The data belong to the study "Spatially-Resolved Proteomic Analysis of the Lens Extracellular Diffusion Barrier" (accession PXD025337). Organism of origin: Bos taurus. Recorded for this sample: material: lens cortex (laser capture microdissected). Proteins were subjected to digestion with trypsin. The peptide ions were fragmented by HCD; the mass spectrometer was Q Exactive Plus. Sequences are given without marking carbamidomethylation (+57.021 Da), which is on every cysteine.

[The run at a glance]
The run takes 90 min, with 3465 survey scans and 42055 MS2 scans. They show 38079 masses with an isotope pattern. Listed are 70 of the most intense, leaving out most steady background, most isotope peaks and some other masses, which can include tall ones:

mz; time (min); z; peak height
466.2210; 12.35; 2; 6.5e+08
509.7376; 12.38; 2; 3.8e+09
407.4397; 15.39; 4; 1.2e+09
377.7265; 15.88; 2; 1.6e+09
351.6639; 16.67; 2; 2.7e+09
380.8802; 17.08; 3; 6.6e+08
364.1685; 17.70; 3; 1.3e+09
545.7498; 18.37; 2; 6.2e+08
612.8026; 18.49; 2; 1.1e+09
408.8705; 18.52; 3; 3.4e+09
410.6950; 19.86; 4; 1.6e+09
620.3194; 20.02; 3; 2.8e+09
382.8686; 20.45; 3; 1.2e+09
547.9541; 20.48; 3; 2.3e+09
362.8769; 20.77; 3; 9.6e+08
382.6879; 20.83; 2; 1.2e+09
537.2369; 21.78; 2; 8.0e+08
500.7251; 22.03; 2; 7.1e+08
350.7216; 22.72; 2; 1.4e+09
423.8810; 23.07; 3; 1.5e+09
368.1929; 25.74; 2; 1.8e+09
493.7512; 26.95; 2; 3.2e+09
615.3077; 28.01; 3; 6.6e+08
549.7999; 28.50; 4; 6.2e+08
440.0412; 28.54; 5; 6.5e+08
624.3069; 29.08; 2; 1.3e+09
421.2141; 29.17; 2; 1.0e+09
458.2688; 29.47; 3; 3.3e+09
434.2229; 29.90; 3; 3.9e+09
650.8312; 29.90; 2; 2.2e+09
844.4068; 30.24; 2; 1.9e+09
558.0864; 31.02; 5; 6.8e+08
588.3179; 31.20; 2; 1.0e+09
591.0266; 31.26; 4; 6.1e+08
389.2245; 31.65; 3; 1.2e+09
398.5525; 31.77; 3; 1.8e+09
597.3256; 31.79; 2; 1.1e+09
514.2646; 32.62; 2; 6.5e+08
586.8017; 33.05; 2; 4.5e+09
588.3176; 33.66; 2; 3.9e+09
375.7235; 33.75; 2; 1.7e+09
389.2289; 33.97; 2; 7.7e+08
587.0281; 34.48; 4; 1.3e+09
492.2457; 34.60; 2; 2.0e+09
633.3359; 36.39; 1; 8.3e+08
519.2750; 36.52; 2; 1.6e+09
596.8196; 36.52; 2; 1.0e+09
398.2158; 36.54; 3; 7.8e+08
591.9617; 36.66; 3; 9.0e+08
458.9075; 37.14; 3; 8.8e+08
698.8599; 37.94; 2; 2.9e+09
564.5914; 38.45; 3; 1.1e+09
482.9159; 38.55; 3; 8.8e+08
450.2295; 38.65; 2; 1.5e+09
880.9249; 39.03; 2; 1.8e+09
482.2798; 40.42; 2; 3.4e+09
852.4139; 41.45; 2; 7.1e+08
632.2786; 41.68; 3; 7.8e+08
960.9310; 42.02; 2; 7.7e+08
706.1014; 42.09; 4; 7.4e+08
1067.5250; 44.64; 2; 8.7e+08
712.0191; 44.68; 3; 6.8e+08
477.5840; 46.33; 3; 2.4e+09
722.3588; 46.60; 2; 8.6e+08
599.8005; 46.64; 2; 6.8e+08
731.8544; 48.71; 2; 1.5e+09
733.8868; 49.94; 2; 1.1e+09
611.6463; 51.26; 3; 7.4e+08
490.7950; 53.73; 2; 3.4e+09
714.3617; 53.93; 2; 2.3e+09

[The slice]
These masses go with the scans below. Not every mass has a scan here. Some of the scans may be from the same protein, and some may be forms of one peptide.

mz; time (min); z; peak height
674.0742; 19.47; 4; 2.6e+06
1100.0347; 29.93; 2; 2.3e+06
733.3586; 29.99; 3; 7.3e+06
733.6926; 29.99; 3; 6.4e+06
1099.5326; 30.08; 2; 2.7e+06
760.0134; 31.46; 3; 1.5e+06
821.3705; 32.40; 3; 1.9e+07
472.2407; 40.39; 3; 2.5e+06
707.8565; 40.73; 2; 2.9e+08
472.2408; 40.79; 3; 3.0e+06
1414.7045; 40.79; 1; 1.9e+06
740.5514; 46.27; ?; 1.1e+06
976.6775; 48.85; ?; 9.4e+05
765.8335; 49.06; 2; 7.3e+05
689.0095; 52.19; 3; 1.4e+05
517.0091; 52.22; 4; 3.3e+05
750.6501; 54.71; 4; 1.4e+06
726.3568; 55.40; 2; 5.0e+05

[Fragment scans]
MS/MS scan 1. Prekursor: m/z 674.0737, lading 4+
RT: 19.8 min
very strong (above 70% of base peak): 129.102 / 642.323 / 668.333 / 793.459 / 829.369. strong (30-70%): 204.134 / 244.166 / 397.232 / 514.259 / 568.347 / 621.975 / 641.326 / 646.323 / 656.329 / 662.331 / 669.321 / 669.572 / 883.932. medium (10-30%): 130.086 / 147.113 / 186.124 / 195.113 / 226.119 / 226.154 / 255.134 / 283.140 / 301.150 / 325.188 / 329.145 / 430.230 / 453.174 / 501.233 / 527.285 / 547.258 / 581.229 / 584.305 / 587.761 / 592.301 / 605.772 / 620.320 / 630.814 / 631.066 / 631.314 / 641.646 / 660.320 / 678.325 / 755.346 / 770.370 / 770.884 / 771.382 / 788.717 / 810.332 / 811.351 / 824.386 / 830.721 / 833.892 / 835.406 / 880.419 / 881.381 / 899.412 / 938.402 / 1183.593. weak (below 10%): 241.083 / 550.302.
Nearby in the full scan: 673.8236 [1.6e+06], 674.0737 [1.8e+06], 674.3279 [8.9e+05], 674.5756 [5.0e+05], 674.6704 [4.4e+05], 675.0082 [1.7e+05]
Fragment matches: y1-H2O 129.102, y1-NH3 130.086, y1 147.113, y2-H2O 186.124, y2 204.134, y3-NH3 301.150, precursor-H2O 4+ 669.572, y7-NH3 755.346, b21 3+ 830.721
Sequence: EPPEDIWADDVDRRVQFGIDNGK plus a sodium ion in place of a proton (+21.982 Da), site not determined (0.40)

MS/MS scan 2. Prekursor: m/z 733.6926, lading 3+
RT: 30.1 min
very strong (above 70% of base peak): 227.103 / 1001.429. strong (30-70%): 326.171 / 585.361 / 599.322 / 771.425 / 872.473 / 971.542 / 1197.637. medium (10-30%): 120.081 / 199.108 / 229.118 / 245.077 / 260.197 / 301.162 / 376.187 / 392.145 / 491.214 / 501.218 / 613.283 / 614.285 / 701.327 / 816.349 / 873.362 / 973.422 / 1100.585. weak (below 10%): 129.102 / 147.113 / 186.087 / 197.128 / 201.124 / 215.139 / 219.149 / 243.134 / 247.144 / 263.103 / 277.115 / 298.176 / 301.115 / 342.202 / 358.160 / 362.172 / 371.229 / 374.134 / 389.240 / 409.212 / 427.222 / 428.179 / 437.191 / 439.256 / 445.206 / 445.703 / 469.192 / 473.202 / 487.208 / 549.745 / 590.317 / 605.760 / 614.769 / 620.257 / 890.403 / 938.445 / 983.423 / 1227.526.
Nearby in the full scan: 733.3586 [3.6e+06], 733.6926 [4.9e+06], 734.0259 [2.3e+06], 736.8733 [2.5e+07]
Fragment matches: y1-H2O 129.102, y1 147.113, int GQ 186.087, int PV 197.128, int PE-CO 199.108, int VT 201.124, int EL-CO 215.139, int PE 227.103, int EV 229.118, int EL 243.134, y2 260.197, int N(+0.98)GQ 301.115, b3 301.162, int PEV 326.171, int VEL 342.202, y3-H2O 371.229, y3 389.240, int PEVT 427.222, b9-H2O 2+ 428.179, b9 2+ 437.191, int PVEL 439.256, b10 2+ 501.218, b11 2+ 549.745, y5 585.361, y11-H2O 2+ 590.317, y11 2+ 599.322, int PEVTGE 613.283, b6 614.285, b7 701.327, y7 771.425, b8 816.349, y8 872.473, y9 971.542, b10-H2O 983.423, b10 1001.429, y10 1100.585, y11 1197.637, b12 1227.526
Sequence: GSRPSESN(+0.98)GQPEVTGEPVELK as its M+1 isotope (0.90)

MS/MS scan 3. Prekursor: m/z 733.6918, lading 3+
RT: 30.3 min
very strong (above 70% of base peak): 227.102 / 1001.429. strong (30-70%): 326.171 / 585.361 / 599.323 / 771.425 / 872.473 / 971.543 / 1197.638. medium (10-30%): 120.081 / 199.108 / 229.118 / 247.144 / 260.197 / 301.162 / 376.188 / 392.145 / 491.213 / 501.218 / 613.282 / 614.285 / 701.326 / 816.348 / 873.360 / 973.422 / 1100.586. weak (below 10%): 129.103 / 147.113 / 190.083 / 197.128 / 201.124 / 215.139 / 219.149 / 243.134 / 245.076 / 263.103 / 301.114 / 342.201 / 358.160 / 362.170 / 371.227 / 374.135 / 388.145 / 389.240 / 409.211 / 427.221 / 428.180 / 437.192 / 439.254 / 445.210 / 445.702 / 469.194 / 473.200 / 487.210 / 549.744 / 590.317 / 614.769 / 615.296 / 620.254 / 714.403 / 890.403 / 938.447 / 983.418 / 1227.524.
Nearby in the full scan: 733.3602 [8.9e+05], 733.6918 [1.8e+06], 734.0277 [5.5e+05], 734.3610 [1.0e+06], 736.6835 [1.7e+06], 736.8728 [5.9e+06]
Fragment matches: y1-H2O 129.103, y1 147.113, int PV 197.128, int PE-CO 199.108, int VT 201.124, int EL-CO 215.139, int PE 227.102, int EV 229.118, int EL 243.134, y2 260.197, int N(+0.98)GQ 301.114, b3 301.162, int PEV 326.171, int VEL 342.201, y3-H2O 371.227, int SN(+0.98)GQ 388.145, y3 389.240, int PEVT 427.221, b9-H2O 2+ 428.180, b9 2+ 437.192, int PVEL 439.254, b10 2+ 501.218, b11 2+ 549.744, y5 585.361, y11-H2O 2+ 590.317, y11 2+ 599.323, int PEVTGE 613.282, b6 614.285, b7 701.326, y6 714.403, y7 771.425, b8 816.348, y8 872.473, y9 971.543, b10-H2O 983.418, b10 1001.429, y10 1100.586, y11 1197.638, b12 1227.524
Sequence: GSRPSESN(+0.98)GQPEVTGEPVELK as its M+1 isotope (0.90)

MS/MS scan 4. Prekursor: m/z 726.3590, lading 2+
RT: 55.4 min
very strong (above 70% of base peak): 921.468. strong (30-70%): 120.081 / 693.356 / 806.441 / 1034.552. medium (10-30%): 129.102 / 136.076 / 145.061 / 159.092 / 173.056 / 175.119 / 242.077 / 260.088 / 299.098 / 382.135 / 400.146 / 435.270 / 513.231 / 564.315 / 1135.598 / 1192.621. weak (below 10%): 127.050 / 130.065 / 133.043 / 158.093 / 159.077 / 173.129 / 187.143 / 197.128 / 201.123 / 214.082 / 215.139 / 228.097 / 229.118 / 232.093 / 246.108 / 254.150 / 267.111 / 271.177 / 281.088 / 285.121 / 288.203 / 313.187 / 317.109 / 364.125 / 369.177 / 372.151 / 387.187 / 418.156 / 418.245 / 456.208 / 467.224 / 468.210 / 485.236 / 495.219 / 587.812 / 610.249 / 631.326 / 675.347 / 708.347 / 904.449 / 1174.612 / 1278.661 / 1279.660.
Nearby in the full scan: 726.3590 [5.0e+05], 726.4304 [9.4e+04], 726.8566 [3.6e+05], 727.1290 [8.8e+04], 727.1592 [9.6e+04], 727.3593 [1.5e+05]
Fragment matches: imm F 120.081, a2 145.061, y1-NH3 158.093, int GT 159.077, b2 173.056, y1 175.119, int TL-CO 187.143, int TL-H2O 197.128, int LD-CO 201.123, int TL 215.139, int SGT-H2O 228.097, int LD 229.118, a3 232.093, b3-H2O 242.077, int SGT 246.108, b3 260.088, y2-NH3 271.177, y2 288.203, b4-H2O 299.098, b4 317.109, int GTLD 387.187, b5-H2O 400.146, b5 418.156, y3-NH3 418.245, y3 435.270, b6-H2O 513.231, y4 564.315, y10-H2O 2+ 587.812, y11-H2O 2+ 631.326, y5-H2O 675.347, y5 693.356, y6 806.441, y7-NH3 904.449, y7 921.468, y8 1034.552, y9 1135.598, y10-H2O 1174.612, y10 1192.621, y11 1279.660
Sequence: DGSGTLDLEEFLR (0.90)

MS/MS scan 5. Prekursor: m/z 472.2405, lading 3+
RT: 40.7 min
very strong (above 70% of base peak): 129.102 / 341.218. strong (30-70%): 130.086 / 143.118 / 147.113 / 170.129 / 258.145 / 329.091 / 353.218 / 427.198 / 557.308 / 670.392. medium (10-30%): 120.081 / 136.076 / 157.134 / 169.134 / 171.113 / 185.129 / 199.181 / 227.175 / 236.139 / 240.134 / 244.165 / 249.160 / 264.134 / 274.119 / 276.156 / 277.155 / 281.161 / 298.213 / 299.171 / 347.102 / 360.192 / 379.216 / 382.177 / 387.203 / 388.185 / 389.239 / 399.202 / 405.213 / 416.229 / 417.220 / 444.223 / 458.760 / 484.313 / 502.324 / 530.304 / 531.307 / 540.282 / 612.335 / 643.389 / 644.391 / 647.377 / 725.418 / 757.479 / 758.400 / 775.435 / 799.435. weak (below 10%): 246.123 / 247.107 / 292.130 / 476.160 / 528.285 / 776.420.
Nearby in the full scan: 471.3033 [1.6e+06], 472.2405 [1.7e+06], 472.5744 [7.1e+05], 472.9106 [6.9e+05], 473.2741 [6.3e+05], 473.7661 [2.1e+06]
Fragment matches: imm F 120.081, y1-H2O 129.102, y1-NH3 130.086, y1 147.113, y3 2+ 171.113, y2 244.165, b3-H2O 329.091, y3 341.218, b3 347.102, b4-H2O 476.160, y6 612.335, y7 725.418
Sequence: EGCFPVLAAEPPK (0.99)
Likely interfering peptide: ALLILANGR (2+, m/z 470.80): b2 185.129, b3 298.213, y4 417.220, y5 530.304, y6 643.389

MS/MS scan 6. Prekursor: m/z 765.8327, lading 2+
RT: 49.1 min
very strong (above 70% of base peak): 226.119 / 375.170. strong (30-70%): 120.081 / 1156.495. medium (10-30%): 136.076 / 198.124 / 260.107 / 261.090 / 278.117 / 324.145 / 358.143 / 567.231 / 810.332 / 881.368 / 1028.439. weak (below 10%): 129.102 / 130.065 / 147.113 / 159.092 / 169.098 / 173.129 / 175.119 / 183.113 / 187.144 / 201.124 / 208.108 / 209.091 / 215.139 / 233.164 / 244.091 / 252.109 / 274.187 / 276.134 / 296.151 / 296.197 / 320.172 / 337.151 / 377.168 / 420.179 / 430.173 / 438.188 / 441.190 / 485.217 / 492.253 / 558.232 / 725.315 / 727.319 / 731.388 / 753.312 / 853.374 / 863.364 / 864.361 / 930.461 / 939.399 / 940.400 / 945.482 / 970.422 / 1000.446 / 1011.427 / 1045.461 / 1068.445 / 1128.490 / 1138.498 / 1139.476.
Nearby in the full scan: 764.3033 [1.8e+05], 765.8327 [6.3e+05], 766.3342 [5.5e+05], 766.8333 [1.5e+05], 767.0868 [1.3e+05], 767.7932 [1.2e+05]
Fragment matches: imm F 120.081, imm W 159.092, int QP-CO 198.124, int QP 226.119, int NE 244.091, y2-H2O 260.107, y2-NH3 261.090, int FQ 276.134, y2 278.117, a2 296.151, b2 324.145, y3-NH3 358.143, y3 375.170, b3-H2O 420.179, int WNE 430.173, b3 438.188, b7 2+ 441.190, y4-H2O 485.217, b4 567.231, a5 725.315, b5 753.312, b6 810.332, a7 853.374, b7-H2O 863.364, b7-H2O iso1 864.361, b7 881.368, a8 1000.446, b8 1028.439, b9-NH3 1139.476, b9 1156.495
Sequence: HWNEWGAFQPQM (0.99)

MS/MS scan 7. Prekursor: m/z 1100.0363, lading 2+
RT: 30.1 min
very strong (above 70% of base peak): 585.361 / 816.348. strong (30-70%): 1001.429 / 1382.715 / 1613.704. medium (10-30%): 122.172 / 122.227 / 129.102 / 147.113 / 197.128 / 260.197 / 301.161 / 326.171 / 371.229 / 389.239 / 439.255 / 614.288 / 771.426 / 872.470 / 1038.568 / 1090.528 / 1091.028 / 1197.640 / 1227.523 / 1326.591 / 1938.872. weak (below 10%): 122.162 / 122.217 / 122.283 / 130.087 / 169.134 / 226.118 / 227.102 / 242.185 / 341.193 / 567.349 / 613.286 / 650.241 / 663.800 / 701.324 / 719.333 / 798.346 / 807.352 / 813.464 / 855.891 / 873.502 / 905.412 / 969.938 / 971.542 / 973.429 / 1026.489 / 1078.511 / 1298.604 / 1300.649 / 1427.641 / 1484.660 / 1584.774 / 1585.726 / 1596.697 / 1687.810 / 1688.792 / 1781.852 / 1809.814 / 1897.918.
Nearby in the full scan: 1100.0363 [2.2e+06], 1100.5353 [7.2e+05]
Fragment matches: y1-H2O 129.102, y1-NH3 130.087, y1 147.113, int PV-CO 169.134, int PV 197.128, int QP 226.118, int PE 227.102, y2-H2O 242.185, y2 260.197, b3 301.161, int PEV 326.171, int SRP 341.193, y3-H2O 371.229, y3 389.239, int PVEL 439.255, y5-H2O 567.349, y5 585.361, int PEVTGE 613.286, b6 614.288, b13 2+ 663.800, b7 701.324, y7 771.426, b8-H2O 798.346, b16 2+ 807.352, b8 816.348, y8 872.470, b18 2+ 905.412, b19 2+ 969.938, y9 971.542, a10 973.429, b10 1001.429, b20 2+ 1026.489, precursor-H2O 2+ 1090.528, precursor-NH3 2+ 1091.028, y11 1197.640, b12 1227.523, a13 1298.604, b13 1326.591, y13 1382.715, b14 1427.641, b15 1484.660, y15 1584.774, b16 1613.704, b18 1809.814, y18 1897.918, b19 1938.872
Sequence: GSRPSESN(+0.98)GQPEVTGEPVELK as its M+1 isotope (0.90)

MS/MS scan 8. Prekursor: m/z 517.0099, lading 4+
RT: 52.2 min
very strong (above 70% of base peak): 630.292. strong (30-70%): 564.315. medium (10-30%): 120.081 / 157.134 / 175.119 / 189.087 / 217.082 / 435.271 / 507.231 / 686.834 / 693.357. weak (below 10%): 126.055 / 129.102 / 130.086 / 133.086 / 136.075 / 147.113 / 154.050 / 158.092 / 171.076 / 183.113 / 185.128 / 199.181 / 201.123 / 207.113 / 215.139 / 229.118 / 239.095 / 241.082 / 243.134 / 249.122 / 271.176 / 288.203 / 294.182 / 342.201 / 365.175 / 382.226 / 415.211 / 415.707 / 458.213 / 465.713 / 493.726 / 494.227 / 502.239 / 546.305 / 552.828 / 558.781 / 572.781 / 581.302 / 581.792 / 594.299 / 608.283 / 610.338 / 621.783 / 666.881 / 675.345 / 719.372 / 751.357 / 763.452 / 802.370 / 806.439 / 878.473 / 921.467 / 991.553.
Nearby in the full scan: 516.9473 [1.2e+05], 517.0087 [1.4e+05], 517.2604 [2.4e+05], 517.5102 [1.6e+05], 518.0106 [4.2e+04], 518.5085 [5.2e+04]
Compared with scan 4, the neutral mass is about 613.31 Da heavier. Recurring here: scan 4's y1, y2, y3, y4, y5, y6 and y7.
Fragment matches: imm F 120.081, y1-NH3 158.092, y1 175.119, int LD-CO 201.123, int TL 215.139, int LD 229.118, int LE 243.134, y2-NH3 271.176, y2 288.203, int LDL 342.201, b5 2+ 365.175, y3 435.271, b3 458.213, b8 2+ 465.713, b9-H2O 2+ 507.231, y4-H2O 546.305, y4 564.315, b10 2+ 572.781, b11-NH3 2+ 621.783, b11 2+ 630.292, y5-H2O 675.345, b12 2+ 686.834, y5 693.357, b13 2+ 751.357, y6 806.439, y7 921.467
Sequence: RWDRDGSGTLDLEEFLR (0.99)

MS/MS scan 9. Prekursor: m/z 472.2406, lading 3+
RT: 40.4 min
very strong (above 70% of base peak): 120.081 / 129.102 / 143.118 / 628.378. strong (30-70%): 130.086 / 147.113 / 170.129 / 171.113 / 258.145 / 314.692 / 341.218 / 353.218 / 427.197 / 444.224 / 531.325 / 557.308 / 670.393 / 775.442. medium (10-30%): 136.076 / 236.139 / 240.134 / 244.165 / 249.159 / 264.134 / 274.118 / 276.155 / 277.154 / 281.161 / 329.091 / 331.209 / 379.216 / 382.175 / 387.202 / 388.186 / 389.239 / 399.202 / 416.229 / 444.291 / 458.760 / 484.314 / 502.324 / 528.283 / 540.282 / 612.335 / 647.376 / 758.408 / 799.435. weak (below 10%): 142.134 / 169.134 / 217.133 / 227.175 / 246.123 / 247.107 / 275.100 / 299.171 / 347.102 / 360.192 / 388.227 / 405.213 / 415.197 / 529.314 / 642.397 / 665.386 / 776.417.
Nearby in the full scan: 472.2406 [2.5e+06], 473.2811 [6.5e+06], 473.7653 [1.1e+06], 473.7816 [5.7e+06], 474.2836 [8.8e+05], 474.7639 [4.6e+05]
Same precursor as scan 5 and at about the same time. Recurring here: that scan's b3, y1, y2, y3, y3 2+ and y6.
Fragment matches: imm F 120.081, y1-H2O 129.102, y1-NH3 130.086, y1 147.113, y3 2+ 171.113, y2 244.165, b3-H2O 329.091, y3 341.218, b3 347.102, y6 612.335
Sequence: EGCFPVLAAEPPK (0.90)

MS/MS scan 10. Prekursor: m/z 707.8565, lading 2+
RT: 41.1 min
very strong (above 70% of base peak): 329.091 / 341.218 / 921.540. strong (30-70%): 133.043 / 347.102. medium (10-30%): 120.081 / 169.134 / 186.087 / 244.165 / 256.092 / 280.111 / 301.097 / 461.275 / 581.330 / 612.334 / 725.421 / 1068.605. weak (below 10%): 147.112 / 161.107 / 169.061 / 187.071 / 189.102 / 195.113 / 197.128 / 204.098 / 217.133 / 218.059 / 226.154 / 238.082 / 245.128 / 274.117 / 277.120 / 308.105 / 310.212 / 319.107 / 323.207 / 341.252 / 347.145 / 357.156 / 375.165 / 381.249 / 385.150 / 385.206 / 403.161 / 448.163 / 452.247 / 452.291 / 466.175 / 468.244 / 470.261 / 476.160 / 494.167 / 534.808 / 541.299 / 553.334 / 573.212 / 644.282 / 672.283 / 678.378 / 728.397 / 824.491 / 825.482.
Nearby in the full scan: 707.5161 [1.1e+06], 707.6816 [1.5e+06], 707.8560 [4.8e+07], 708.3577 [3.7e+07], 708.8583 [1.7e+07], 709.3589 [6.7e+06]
The same neutral mass as scan 5, at another charge and at about the same time. The peaks in common include that scan's b3, y1, y2, y3, y6 and y7.
Fragment matches: imm F 120.081, imm C(cam) 133.043, y1 147.112, b2-H2O 169.061, int PV-CO 169.134, b2 187.071, int PP 195.113, int PV 197.128, int FP-CO 217.133, int GC 218.059, y2-H2O 226.154, y2 244.165, int FP 245.128, int CF-CO 280.111, int CF 308.105, int PVL 310.212, a3 319.107, y3-H2O 323.207, b3-H2O 329.091, y3 341.218, b3 347.102, int PVLA 381.249, int LAAE 385.206, y4-H2O 452.247, y9 2+ 461.275, a4 466.175, y4 470.261, b4-H2O 476.160, b4 494.167, y10 2+ 534.808, y5 541.299, b5-H2O 573.212, int PVLAAE 581.330, y6 612.334, b6-H2O 672.283, y7 725.421, y8 824.491, y9 921.540, y10 1068.605
Sequence: EGCFPVLAAEPPK (0.99)

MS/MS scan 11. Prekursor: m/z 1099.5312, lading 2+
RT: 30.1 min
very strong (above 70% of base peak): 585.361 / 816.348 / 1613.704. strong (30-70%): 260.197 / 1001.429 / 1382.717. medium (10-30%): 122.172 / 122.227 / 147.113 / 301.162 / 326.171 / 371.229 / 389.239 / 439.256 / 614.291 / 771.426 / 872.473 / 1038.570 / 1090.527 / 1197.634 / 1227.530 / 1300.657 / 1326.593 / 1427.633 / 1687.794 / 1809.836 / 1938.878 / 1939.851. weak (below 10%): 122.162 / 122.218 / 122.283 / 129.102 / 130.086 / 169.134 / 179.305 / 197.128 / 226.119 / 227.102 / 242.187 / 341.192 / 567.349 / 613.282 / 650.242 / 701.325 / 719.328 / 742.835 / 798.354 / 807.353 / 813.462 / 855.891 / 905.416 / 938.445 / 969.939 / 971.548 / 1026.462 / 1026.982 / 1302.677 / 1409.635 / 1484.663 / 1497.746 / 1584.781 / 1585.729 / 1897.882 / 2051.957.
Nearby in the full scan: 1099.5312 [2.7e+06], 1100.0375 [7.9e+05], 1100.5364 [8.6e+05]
Fragment matches: y1-H2O 129.102, y1-NH3 130.086, y1 147.113, int PV-CO 169.134, int PV 197.128, int QP 226.119, int PE 227.102, y2-H2O 242.187, y2 260.197, b3 301.162, int PEV 326.171, int SRP 341.192, y3-H2O 371.229, y3 389.239, int PVEL 439.256, y5-H2O 567.349, y5 585.361, int PEVTGE 613.282, b6 614.291, b7 701.325, b15 2+ 742.835, y7 771.426, b16-H2O 2+ 798.354, b16 2+ 807.353, b8 816.348, b17 2+ 855.891, y8 872.473, b18 2+ 905.416, b19 2+ 969.939, y9 971.548, b10 1001.429, precursor-H2O 2+ 1090.527, y11 1197.634, b12 1227.530, b13 1326.593, y13 1382.717, b14-H2O 1409.635, b14 1427.633, b15 1484.663, y14 1497.746, y15 1584.781, b16 1613.704, b18 1809.836, b19 1938.878, b20 2051.957
Sequence: GSRPSESN(+0.98)GQPEVTGEPVELK (0.99)

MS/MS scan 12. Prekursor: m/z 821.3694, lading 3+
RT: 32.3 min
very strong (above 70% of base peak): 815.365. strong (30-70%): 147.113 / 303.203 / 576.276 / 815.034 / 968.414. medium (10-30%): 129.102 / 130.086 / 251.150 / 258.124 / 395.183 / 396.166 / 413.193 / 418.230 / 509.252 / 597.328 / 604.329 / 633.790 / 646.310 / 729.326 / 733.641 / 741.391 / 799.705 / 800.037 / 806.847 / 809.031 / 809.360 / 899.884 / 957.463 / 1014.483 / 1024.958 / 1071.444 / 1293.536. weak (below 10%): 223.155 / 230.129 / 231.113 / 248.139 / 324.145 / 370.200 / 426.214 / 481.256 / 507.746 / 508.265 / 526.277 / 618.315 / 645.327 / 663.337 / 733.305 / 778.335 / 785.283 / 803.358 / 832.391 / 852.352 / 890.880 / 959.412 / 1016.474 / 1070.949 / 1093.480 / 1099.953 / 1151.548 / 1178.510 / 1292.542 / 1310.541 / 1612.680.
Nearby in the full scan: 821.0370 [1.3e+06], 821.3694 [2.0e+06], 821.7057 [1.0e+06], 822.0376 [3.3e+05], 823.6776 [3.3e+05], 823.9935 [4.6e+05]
Fragment matches: none made
Sequence: none found
Several fragments fit a peptide of similar m/z: QFHLHWGSSDDHGSEHSVDGVK (3+, m/z 821.04): y1 147.113, y3 303.203, b3 413.193, y4 418.230, b4 526.277, y6 604.329, b5 663.337, y7 741.391, y9 957.463, y10 1014.483, y11 1151.548, y16 1612.680

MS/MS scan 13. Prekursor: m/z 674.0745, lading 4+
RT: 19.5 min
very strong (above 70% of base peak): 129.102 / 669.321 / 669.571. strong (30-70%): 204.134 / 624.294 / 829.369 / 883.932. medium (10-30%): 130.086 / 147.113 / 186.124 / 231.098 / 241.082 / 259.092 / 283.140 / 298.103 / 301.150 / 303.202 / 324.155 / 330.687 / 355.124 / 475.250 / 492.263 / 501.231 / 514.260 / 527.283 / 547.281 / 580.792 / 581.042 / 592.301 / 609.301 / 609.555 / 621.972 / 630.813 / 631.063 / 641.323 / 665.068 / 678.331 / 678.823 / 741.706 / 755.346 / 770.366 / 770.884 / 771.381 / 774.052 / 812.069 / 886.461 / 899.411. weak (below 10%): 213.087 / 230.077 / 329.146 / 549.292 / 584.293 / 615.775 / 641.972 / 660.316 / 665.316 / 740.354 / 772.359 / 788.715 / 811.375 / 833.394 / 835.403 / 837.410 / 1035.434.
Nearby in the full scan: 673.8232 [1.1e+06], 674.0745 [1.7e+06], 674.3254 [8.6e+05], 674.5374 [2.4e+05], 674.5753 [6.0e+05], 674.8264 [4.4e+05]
Fragment matches: y1-H2O 129.102, y1-NH3 130.086, y1 147.113, y2-H2O 186.124, y2 204.134, y3-NH3 301.150, b3 324.155, precursor-H2O 4+ 669.571, y7-NH3 755.346, y7 772.359, b9-H2O 1035.434
Sequence: EPPEDIWADDVDRRVQFGIDNGK plus a sodium ion in place of a proton (+21.982 Da), site not determined (0.40)

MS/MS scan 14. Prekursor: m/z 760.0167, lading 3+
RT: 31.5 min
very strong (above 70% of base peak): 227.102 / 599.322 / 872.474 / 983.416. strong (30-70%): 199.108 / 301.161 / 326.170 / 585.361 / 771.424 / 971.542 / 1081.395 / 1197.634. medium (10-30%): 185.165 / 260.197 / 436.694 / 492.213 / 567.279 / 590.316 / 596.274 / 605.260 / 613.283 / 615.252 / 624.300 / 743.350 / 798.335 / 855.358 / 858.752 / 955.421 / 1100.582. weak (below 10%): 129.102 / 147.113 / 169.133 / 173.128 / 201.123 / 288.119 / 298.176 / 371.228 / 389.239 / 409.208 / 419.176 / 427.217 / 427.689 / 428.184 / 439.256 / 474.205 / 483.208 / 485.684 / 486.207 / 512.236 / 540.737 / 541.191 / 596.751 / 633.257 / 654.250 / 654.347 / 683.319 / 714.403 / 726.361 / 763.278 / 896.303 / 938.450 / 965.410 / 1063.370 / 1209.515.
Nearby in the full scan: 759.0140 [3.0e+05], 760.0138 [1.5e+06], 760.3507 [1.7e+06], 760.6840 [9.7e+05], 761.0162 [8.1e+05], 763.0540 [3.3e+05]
Compared with scan 11, the neutral mass is about 79.98 Da heavier. Shared peaks include scan 11's y1, y2, y3, y5, y7, y8, y9 and y11. Moved by the same mass: scan 11's b10 to 1081.395.
Fragment matches: y1-H2O 129.102, y1 147.113, int VT-CO 173.128, int PE-CO 199.108, int VT 201.123, int PE 227.102, y2 260.197, int TGE 288.119, b3 301.161, int PEV 326.170, y3-H2O 371.228, y3 389.239, int PEVT 427.217, b9-H3PO4 2+ 428.184, int PVEL 439.256, b10-H3PO4 2+ 492.213, b11-H3PO4 2+ 540.737, y5 585.361, y11-H2O 2+ 590.316, b6-H3PO4 596.274, y11 2+ 599.322, b12-H3PO4 2+ 605.260, int PEVTGE 613.283, b12 2+ 654.250, y12-H2O 2+ 654.347, y6 714.403, b7-H2O 763.278, y7 771.424, b8-H3PO4 798.335, b9-H3PO4 855.358, y8 872.474, y9 971.542, b10-H3PO4 983.416, b10 1081.395, y10 1100.582, y11 1197.634, b12-H3PO4 1209.515
Sequence: GSRPS(+79.97)ESN(+0.98)GQPEVTGEPVELK (0.90)

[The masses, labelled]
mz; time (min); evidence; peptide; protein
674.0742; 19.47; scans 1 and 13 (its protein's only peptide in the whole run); EPPEDIWADDVDRRVQFGIDNGK and a sodium ion in place of a proton (+21.982 Da), position not fixed by the fragments (only a guess); PKLR, if the peptide is right (rests on one peptide)
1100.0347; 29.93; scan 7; GSRPSESN(+0.98)GQPEVTGEPVELK as its M+1 isotope; MIP
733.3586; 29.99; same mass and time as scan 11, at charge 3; GSRPSESN(+0.98)GQPEVTGEPVELK; MIP
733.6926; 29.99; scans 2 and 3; GSRPSESN(+0.98)GQPEVTGEPVELK as its M+1 isotope; MIP
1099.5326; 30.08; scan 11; GSRPSESN(+0.98)GQPEVTGEPVELK; MIP
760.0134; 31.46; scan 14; GSRPS(+79.97)ESN(+0.98)GQPEVTGEPVELK; MIP
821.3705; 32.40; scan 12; no label; -
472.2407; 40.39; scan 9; EGCFPVLAAEPPK; CRYBB1
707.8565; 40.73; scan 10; EGCFPVLAAEPPK; CRYBB1
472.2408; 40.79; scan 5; EGCFPVLAAEPPK; CRYBB1
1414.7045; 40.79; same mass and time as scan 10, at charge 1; EGCFPVLAAEPPK; CRYBB1
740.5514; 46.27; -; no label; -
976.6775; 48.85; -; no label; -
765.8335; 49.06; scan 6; HWNEWGAFQPQM; CRYBB1
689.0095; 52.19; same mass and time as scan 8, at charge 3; RWDRDGSGTLDLEEFLR; CAPS
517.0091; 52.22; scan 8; RWDRDGSGTLDLEEFLR; CAPS
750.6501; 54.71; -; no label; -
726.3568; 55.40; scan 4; DGSGTLDLEEFLR; CAPS

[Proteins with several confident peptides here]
- Scans 4 and 8: 2 peptides of Calcyphosin (CAPS, Q0VCC0). These scans cover residues 68-84 of its 189 residues.
- Scans 5, 6, 9 and 10: 2 peptides of Beta-crystallin B1 (CRYBB1, P07318). These scans cover residues 216-227 and 241-253 of its 253 residues.